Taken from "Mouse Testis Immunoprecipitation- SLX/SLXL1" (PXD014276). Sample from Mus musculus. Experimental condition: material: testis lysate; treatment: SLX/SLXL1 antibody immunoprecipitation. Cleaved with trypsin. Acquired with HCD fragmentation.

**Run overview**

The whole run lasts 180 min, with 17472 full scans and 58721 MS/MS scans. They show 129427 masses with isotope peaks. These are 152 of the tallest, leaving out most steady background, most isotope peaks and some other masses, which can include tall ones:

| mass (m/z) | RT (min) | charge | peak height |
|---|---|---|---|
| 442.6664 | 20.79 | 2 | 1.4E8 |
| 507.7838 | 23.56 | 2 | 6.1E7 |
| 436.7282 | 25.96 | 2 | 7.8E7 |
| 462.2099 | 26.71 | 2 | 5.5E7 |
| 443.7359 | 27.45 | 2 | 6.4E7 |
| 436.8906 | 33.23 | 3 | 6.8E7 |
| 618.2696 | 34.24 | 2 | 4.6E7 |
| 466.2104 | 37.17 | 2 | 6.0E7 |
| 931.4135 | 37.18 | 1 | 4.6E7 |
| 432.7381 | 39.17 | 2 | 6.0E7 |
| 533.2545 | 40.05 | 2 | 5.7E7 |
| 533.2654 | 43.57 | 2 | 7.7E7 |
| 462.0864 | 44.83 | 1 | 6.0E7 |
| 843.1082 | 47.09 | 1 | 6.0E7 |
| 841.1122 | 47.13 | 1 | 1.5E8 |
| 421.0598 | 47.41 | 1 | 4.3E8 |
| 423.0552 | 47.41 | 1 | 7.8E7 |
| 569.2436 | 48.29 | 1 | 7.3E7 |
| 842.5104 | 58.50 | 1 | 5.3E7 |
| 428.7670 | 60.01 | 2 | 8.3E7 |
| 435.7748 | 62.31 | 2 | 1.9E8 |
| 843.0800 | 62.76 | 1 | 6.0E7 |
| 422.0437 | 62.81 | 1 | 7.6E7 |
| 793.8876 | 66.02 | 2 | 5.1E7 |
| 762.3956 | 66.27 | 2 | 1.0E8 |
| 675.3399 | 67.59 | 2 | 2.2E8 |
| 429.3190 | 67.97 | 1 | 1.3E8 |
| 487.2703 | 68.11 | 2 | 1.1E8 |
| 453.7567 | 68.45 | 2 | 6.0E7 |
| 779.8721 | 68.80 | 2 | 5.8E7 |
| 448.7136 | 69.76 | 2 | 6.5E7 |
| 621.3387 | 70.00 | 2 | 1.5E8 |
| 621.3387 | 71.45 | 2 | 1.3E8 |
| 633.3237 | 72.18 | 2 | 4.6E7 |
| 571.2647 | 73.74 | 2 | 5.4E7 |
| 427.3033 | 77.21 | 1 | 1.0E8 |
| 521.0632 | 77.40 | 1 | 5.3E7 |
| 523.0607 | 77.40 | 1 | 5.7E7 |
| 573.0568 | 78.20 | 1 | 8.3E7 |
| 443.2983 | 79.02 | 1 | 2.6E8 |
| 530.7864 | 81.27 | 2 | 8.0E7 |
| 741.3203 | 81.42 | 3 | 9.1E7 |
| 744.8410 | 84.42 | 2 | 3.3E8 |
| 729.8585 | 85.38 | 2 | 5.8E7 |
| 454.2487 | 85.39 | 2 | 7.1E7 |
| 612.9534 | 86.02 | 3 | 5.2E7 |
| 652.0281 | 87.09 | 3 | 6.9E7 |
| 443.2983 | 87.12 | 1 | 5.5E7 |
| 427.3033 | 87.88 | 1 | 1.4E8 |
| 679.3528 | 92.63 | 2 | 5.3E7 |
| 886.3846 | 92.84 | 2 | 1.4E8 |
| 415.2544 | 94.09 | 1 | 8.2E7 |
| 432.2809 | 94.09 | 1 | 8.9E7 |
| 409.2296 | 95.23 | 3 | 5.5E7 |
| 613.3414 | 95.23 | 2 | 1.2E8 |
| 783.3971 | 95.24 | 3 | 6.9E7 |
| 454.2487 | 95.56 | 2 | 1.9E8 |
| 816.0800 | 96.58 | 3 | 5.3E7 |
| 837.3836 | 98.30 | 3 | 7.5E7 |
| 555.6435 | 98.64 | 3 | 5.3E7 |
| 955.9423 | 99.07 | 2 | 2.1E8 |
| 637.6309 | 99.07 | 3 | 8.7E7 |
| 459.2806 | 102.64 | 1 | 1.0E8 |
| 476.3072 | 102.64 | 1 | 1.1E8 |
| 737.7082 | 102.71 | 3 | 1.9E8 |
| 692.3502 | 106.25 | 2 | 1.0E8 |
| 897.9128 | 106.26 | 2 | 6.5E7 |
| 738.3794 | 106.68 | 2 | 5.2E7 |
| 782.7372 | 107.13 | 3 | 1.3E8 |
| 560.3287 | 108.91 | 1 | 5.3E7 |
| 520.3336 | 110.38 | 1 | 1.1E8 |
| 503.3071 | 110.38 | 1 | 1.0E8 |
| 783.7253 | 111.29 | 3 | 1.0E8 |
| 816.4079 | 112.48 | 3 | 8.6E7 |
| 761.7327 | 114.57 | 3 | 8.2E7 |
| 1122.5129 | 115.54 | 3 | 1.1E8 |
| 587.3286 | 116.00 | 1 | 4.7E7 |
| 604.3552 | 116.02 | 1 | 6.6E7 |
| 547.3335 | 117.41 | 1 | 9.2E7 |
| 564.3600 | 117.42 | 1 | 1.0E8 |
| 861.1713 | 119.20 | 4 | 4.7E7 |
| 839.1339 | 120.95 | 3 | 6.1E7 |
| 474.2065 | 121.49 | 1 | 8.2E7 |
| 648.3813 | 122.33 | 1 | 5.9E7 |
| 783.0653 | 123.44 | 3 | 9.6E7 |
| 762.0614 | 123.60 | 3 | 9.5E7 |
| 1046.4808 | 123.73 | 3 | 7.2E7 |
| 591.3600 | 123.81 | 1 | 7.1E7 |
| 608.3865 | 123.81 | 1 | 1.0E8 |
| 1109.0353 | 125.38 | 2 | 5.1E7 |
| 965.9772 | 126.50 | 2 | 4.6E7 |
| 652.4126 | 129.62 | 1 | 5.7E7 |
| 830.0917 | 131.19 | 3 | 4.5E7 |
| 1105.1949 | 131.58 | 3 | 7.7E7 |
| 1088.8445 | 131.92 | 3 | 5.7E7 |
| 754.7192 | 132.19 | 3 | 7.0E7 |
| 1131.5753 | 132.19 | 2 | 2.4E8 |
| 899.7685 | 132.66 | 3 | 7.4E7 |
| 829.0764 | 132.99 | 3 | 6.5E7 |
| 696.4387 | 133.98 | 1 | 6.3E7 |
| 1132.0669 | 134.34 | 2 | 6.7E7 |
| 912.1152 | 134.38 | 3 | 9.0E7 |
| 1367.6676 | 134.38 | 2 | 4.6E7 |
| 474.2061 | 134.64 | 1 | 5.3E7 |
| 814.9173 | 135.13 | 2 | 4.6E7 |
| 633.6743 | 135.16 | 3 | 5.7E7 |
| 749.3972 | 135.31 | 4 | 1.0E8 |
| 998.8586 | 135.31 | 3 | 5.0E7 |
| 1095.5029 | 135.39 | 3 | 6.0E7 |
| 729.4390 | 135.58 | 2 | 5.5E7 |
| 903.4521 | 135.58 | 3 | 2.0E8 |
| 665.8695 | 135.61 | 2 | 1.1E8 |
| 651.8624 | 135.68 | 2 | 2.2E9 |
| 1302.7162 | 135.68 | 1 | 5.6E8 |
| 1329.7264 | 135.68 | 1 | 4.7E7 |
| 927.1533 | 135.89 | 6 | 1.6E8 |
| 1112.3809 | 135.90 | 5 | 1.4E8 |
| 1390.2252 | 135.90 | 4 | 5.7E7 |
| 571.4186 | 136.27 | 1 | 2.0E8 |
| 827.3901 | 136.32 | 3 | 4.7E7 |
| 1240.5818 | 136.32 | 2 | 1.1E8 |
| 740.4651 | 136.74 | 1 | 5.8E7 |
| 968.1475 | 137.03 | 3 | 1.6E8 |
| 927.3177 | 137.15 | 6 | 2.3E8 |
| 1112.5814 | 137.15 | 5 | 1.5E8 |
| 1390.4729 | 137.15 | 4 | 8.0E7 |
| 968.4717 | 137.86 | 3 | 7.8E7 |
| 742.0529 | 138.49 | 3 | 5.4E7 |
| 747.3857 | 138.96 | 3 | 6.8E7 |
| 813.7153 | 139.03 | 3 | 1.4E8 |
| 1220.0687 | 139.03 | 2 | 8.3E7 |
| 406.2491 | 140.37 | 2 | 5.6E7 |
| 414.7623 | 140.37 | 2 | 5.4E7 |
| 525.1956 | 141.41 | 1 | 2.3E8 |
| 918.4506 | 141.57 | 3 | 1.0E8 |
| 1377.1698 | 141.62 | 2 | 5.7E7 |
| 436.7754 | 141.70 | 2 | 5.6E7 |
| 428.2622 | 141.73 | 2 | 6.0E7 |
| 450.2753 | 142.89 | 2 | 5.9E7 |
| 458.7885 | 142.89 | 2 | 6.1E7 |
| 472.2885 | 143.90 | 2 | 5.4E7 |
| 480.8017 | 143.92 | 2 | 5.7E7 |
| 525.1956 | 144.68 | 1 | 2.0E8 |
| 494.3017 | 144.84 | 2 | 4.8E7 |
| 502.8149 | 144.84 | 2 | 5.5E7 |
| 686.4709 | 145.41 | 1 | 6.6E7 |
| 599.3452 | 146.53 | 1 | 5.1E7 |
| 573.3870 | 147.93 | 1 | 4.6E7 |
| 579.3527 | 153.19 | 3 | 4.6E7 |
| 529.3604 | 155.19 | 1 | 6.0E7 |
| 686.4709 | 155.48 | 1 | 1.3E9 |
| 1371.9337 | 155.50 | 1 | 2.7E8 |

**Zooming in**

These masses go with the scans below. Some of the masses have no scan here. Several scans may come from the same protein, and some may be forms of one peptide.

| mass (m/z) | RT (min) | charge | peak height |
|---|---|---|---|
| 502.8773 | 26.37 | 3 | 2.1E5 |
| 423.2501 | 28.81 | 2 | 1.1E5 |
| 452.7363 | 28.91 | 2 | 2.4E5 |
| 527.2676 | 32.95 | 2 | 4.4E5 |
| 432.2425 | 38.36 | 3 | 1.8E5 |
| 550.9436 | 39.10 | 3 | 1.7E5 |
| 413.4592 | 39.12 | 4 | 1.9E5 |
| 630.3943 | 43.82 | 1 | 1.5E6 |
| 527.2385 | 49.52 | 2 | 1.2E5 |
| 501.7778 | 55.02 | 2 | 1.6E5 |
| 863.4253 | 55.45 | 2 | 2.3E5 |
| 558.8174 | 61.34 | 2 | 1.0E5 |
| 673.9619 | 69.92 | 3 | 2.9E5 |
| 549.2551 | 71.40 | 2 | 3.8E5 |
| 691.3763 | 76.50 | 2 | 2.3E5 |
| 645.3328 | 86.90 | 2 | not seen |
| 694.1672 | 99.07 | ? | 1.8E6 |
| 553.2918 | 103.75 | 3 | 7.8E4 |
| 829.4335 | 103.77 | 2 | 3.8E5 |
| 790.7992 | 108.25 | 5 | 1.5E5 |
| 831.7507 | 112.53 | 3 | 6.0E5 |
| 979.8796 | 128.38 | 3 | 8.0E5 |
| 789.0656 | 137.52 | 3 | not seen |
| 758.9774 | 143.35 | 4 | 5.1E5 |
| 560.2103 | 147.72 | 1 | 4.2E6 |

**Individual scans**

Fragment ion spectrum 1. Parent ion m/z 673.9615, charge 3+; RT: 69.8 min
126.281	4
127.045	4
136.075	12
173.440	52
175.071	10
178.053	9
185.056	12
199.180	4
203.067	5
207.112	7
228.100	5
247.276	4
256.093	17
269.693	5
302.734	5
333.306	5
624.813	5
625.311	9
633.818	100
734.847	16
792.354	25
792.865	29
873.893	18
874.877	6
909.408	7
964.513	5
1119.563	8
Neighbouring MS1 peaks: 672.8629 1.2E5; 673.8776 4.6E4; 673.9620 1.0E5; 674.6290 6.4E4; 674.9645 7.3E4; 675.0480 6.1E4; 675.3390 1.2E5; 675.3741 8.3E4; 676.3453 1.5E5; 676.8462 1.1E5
Peak annotations: 633.818: y10++; 734.847: y12++; 792.354: y13++; 873.893: y14++; 909.408: y15++; 203.067: b2; 624.813: y10-H2O++; 185.056: b2-H2O; 256.093: b3-H2O; 175.071: a2; 136.075: imm Y
Interpretation: DSAYDSDPEYSSFQRPR
Estimated confidence: probable, 90%
Protein: Spermatogenesis-associated protein 6 (Spata6, Q3U6K5)

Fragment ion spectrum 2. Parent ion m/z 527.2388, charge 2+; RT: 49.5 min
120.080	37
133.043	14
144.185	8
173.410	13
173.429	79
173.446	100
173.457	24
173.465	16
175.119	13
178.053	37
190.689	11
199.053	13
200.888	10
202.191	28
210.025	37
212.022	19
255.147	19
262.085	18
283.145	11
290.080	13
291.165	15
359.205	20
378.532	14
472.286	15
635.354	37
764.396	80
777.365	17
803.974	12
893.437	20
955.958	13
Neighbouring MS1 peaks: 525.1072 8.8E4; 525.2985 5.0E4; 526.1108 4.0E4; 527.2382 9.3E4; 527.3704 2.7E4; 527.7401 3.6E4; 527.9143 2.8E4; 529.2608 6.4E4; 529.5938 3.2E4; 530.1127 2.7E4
Peak annotations: 175.119: y1; 359.205: y3; 472.286: y4; 635.354: y5; 764.396: y6; 893.437: y7; 290.080: b2; 255.147: y2-NH3; 133.043: a1; 262.085: a2
Interpretation: C[Carbamidomethyl]EEYLSPR
Estimated confidence: secure, 99%
Protein: Spermatogenesis-associated protein 6 (Spata6, Q3U6K5)

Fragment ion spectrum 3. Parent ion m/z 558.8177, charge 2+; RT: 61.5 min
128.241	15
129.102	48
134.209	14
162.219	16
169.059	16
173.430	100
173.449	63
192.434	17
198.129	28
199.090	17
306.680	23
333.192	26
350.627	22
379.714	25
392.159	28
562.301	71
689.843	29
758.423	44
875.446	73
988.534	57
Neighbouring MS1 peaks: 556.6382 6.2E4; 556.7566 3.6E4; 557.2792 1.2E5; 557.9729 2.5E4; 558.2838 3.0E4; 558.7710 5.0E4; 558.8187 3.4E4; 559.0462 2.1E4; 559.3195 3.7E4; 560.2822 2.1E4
Peak annotations: no ion series assigned
Interpretation: none found

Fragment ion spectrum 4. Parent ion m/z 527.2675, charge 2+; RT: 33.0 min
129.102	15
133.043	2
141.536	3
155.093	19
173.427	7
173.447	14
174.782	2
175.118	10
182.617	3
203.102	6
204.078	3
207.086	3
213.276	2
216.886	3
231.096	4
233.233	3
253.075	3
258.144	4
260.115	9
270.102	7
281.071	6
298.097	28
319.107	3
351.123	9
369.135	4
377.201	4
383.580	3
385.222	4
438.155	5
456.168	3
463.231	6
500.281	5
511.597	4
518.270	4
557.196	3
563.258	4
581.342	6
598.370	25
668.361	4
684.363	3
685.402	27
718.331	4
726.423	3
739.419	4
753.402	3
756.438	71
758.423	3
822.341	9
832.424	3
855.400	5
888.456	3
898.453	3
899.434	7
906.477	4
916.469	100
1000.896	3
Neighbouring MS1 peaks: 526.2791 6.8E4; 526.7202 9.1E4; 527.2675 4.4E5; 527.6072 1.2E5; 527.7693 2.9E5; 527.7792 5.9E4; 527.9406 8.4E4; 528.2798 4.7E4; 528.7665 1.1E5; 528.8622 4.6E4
Peak annotations: 175.118: y1; 598.370: y5; 685.402: y6; 756.438: y7; 916.469: y8; 298.097: b2; 369.135: b3; 456.168: b4; 385.222: y3-NH3; 581.342: y5-NH3; 739.419: y7-NH3; 898.453: y8-H2O; 899.434: y8-NH3; 351.123: b3-H2O; 438.155: b4-H2O; 270.102: a2; 319.107: internal C[Carbamidomethyl]AS; 133.043: imm C(cam)
Interpretation: HC[Carbamidomethyl]ASPVLNR
Estimated confidence: secure, 99%
Protein: Spermatogenesis-associated protein 6 (Spata6, Q3U6K5)

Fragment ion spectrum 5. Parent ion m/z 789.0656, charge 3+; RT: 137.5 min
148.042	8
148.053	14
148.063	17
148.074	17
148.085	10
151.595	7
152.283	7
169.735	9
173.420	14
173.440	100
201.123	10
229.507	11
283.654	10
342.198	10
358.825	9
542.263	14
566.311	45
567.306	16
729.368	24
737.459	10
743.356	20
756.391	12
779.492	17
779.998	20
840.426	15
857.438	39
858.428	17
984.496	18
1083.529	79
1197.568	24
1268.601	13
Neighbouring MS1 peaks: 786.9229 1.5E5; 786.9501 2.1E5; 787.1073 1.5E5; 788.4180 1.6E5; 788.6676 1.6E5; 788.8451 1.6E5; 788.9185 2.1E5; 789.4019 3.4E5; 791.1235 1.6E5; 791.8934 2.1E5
Peak annotations: 566.311: y4; 283.654: y4++; 729.368: y5; 857.438: y6; 1083.529: y8; 542.263: y8++; 1197.568: y9; 1268.601: y10; 342.198: b3; 743.356: b7; 984.496: b9; 201.123: a2
Interpretation: IDITANDIQLANPEQYPFFR
Estimated confidence: probable, 90%
Protein: Protein disulfide-isomerase-like protein of the testis (Pdilt, Q9DAN1)

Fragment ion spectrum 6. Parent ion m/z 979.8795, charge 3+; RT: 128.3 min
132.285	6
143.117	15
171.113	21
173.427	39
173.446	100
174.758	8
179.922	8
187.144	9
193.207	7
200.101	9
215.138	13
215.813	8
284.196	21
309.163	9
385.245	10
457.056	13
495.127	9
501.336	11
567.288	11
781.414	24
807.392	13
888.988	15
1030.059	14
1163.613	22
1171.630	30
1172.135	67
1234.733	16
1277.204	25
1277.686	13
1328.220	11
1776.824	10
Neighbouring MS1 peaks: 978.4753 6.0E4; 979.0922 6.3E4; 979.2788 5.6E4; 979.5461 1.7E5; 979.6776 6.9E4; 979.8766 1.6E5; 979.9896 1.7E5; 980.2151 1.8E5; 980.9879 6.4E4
Peak annotations: no ion series assigned
Interpretation: not identified

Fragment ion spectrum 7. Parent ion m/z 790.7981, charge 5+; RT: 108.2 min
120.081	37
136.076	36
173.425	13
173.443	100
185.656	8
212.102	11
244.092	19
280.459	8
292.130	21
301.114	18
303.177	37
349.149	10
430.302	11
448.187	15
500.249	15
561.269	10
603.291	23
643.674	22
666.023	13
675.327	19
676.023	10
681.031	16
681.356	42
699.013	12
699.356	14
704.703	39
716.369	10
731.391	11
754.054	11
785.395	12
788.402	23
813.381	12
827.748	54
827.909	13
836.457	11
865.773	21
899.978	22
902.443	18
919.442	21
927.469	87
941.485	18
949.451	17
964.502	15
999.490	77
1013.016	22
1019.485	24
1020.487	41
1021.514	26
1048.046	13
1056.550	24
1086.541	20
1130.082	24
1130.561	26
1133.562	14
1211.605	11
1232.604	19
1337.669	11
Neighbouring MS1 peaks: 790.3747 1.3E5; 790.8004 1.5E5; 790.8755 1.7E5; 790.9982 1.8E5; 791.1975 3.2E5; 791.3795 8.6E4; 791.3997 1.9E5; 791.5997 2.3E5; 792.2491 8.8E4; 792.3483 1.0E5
Peak annotations: no ion series assigned
Interpretation: unknown

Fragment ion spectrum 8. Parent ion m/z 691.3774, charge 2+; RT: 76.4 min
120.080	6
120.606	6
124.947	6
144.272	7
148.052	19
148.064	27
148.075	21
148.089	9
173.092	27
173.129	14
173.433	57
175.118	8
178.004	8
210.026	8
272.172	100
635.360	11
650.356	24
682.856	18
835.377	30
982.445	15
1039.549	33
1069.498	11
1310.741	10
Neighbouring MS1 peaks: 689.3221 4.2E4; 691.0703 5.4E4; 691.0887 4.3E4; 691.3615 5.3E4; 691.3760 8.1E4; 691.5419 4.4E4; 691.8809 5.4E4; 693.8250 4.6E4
Peak annotations: 175.118: y1; 272.172: y2; 1039.549: y10; 173.092: b2; 682.856: p-NH3++
Interpretation: TAVAPSAVNLADPR
Estimated confidence: favoured, 80%
Lower-ranked matches: anything else - outside chance, 20%
Protein: Serine/arginine repetitive matrix protein 2 (Srrm2, Q8BTI8), if the peptide is right

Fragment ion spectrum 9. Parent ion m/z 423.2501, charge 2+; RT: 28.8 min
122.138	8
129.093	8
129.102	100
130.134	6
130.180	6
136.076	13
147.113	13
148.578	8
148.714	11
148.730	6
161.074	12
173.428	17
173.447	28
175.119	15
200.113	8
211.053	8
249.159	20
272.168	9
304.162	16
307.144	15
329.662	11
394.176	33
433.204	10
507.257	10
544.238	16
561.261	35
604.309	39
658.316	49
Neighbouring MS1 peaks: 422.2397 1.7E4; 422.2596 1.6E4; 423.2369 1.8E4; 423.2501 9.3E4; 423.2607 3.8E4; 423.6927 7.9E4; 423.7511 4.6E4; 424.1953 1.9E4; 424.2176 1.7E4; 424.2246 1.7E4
Peak annotations: 147.113: y1; 307.144: y2; 394.176: y3; 507.257: y4; 604.309: y5; 129.102: y1-H2O
Interpretation: LKPISC[Carbamidomethyl]K
Estimated confidence: probable, 90%
Protein: Protein disulfide-isomerase-like protein of the testis (Pdilt, Q9DAN1)

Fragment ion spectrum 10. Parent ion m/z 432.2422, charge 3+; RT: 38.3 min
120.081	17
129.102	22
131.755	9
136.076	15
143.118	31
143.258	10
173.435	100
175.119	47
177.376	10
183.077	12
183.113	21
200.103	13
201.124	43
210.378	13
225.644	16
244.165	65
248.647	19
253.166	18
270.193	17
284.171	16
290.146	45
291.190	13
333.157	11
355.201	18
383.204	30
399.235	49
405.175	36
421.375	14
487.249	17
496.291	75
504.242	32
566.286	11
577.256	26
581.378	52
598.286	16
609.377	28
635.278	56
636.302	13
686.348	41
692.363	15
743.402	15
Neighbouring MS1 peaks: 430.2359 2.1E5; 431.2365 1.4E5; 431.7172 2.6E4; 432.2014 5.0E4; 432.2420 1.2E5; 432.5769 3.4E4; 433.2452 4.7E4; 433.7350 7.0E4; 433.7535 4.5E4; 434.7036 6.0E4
Peak annotations: 244.165: y2; 487.249: y4; 686.348: y6; 270.193: b2; 399.235: b3; 496.291: b4; 248.647: b4++; 609.377: b5; 129.102: y1-H2O; 355.201: y3-NH3; 598.286: y5-NH3; 253.166: b2-NH3; 566.286: b10-NH3++; 581.378: a5; 383.204: internal REP
Interpretation: LREPIAQDQPK
Estimated confidence: secure, 99%
Protein: Protein FAM78A (Fam78a, Q8C552)

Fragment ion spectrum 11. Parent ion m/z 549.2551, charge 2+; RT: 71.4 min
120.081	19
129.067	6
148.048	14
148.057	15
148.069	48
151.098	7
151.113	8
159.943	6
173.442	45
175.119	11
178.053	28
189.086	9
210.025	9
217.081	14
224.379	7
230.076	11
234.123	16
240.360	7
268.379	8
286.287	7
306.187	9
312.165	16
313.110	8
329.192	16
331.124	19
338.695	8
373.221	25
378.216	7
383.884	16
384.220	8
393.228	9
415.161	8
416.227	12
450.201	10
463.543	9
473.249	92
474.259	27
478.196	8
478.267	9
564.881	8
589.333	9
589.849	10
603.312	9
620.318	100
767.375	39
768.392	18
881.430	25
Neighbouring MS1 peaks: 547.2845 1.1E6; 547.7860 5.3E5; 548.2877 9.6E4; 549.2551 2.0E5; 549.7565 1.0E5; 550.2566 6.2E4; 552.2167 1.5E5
Peak annotations: 175.119: y1; 329.192: y3; 416.227: y4; 473.249: y5; 620.318: y6; 767.375: y7; 881.430: y8; 217.081: b2; 331.124: b3; 478.196: b4; 312.165: y3-NH3; 313.110: b3-H2O; 189.086: a2; 450.201: a4; 230.076: internal DN; 120.081: imm F
Interpretation: TDNFFGSPGR
Estimated confidence: secure, 99%
Protein: Spermatogenesis-associated protein 6 (Spata6, Q3U6K5)

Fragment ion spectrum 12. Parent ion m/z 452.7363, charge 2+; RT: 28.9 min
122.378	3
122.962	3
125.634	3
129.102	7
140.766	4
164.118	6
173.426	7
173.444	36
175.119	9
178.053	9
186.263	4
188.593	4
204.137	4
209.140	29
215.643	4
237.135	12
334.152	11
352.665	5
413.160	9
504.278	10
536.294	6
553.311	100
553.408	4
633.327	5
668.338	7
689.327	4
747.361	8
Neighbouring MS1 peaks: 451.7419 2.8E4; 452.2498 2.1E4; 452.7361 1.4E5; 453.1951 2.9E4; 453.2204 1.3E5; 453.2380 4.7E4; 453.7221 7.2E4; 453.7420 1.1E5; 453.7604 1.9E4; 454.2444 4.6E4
Peak annotations: 175.119: y1; 553.311: y5; 668.338: y6; 237.135: b2; 334.152: b3-H2O; 209.140: a2
Interpretation: HVDPPSPR
Estimated confidence: probable, 90%
Protein: Spermatogenesis-associated protein 6 (Spata6, Q3U6K5)

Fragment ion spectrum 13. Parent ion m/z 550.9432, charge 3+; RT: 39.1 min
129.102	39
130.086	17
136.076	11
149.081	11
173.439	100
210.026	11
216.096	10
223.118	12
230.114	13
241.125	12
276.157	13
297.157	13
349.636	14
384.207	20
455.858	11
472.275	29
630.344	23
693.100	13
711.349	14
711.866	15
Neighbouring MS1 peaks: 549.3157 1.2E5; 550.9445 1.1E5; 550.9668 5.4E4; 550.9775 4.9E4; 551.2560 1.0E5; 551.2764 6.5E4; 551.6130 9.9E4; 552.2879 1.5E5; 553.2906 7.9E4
Peak annotations: 276.157: y2; 472.275: y4; 630.344: y6; 384.207: y7++; 711.349: y12++; 230.114: b2; 129.102: y1-H2O; 130.086: y1-NH3; 136.076: imm Y
Interpretation: TQDKFTYHSAPVEK
Estimated confidence: probable, 90%
Protein: Spermatogenesis-associated protein 6 (Spata6, Q3U6K5)

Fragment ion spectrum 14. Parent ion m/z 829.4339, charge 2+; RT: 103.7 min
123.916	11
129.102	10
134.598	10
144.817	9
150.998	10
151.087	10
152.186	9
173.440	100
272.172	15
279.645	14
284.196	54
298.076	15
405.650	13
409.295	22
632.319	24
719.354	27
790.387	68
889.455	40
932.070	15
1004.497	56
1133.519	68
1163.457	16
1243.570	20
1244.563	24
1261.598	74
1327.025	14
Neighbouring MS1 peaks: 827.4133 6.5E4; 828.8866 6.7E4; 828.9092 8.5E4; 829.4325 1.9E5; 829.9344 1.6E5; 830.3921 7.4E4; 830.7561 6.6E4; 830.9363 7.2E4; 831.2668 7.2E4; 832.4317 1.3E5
Peak annotations: 272.172: y2; 632.319: y5; 719.354: y6; 790.387: y7; 889.455: y8; 1004.497: y9; 1133.519: y10; 1261.598: y11; 284.196: b3; 1243.570: y11-H2O; 1244.563: y11-NH3
Interpretation: LGLIQEDVASSC[Carbamidomethyl]IPR
Estimated confidence: secure, 99%
Protein: Serine/arginine repetitive matrix protein 2 (Srrm2, Q8BTI8)

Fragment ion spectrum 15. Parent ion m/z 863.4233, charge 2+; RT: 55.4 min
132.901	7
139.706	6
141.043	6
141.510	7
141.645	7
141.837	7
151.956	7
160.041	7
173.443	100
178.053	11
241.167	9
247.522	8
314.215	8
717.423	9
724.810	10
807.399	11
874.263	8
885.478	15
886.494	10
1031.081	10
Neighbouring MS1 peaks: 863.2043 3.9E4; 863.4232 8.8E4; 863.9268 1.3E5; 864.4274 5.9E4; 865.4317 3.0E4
Peak annotations: no ion series assigned
Interpretation: unknown

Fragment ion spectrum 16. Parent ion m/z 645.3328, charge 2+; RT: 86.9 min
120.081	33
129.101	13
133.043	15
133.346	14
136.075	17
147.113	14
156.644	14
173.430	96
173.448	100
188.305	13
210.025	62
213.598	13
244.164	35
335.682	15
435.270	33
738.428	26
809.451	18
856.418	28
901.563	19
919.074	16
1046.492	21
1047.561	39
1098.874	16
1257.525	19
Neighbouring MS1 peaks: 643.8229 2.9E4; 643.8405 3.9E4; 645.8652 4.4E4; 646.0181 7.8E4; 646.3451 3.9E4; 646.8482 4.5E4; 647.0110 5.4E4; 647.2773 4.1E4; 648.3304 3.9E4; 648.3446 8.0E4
Peak annotations: no ion series assigned
Interpretation: none found

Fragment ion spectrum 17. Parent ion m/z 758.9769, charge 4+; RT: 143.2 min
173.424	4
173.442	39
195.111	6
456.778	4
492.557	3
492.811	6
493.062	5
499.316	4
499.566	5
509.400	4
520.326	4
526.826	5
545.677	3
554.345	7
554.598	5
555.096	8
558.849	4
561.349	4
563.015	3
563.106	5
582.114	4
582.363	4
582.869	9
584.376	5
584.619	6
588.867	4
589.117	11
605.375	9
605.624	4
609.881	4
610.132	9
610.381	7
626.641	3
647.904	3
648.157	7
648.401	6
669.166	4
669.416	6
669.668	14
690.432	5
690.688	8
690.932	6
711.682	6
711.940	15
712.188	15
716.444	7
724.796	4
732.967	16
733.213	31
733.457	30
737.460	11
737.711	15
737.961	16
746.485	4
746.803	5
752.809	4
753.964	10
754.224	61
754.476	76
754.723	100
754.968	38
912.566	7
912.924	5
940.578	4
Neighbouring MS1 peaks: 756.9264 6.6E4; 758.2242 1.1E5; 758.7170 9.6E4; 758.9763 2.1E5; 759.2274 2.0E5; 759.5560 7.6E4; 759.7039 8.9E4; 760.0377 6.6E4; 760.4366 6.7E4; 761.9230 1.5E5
Peak annotations: no ion series assigned
Interpretation: no confident match

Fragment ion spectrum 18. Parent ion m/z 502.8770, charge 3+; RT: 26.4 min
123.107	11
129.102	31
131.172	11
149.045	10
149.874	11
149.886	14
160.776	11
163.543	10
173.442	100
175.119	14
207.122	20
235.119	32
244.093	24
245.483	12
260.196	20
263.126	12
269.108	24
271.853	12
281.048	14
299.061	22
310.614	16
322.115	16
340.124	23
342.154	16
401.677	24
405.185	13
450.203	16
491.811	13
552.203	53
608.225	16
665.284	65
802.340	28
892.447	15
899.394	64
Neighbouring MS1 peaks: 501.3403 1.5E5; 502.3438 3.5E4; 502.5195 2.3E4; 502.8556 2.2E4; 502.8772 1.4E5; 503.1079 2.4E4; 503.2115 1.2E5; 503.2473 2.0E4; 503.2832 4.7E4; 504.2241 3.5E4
Peak annotations: 175.119: y1; 552.203: y4; 665.284: y5; 802.340: y6; 401.677: y6++; 899.394: y7; 450.203: y7++; 269.108: b2; 608.225: b5; 322.115: internal HSD-H2O; 340.124: internal HSD
Interpretation: MHSDHPHIGC[Carbamidomethyl]C[Carbamidomethyl]R
Estimated confidence: secure, 99%
Protein: Spermatogenesis-associated protein 6 (Spata6, Q3U6K5)

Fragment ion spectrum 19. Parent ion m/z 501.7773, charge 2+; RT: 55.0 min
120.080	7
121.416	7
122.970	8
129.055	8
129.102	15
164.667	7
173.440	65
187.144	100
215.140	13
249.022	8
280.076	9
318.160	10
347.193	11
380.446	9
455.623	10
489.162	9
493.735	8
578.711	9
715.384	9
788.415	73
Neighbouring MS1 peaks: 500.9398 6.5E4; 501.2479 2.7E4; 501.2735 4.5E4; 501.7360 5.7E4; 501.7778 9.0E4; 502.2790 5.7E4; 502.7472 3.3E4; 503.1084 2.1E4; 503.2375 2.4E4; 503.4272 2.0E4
Peak annotations: 347.193: y3; 788.415: y7; 215.140: b2; 129.102: y1-H2O; 187.144: a2
Interpretation: TIAEQLAEK
Estimated confidence: uncertain, 50%
Lower-ranked matches: anything else - uncertain, 50%
Protein: Probable ATP-dependent RNA helicase DDX46 (Ddx46, Q569Z5), if the peptide is right

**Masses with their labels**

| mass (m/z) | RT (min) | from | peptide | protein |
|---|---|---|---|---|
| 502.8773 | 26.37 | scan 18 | MHSDHPHIGC[Carbamidomethyl]C[Carbamidomethyl]R | Spata6 |
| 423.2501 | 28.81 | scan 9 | LKPISC[Carbamidomethyl]K | Pdilt |
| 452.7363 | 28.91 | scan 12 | HVDPPSPR | Spata6 |
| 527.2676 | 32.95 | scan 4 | HC[Carbamidomethyl]ASPVLNR | Spata6 |
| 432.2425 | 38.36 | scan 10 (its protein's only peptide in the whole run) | LREPIAQDQPK | Fam78a (rests on one peptide) |
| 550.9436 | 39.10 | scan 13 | TQDKFTYHSAPVEK | Spata6 |
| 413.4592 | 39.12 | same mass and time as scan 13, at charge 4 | TQDKFTYHSAPVEK | Spata6 |
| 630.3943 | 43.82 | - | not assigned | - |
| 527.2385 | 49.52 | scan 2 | C[Carbamidomethyl]EEYLSPR | Spata6 |
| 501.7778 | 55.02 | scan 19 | TIAEQLAEK (uncertain) | Ddx46, if the peptide is right |
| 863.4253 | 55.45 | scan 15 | not assigned | - |
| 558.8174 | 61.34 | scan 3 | not assigned | - |
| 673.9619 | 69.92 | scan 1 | DSAYDSDPEYSSFQRPR | Spata6 |
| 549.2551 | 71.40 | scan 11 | TDNFFGSPGR | Spata6 |
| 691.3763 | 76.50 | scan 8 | TAVAPSAVNLADPR (uncertain) | Srrm2, if the peptide is right |
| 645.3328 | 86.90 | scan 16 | not assigned | - |
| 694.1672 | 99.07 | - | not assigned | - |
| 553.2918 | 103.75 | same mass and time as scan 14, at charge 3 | LGLIQEDVASSC[Carbamidomethyl]IPR | Srrm2 |
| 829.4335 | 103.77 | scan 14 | LGLIQEDVASSC[Carbamidomethyl]IPR | Srrm2 |
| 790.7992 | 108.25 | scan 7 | not assigned | - |
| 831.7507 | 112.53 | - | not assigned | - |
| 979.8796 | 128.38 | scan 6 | not assigned | - |
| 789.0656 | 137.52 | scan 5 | IDITANDIQLANPEQYPFFR | Pdilt |
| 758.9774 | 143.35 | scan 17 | not assigned | - |
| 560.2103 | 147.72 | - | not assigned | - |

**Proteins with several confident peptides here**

- Scans 1, 2, 4, 11, 12, 13 and 18: 7 peptides of Spermatogenesis-associated protein 6 (Spata6, Q3U6K5). These scans cover residues 161-174, 260-277, 287-298, 320-327, 351-359 and 419-435 of its 488 residues.
- Scans 5 and 9: 2 peptides of Protein disulfide-isomerase-like protein of the testis (Pdilt, Q9DAN1). These scans cover residues 127-133 and 442-461 of its 588 residues.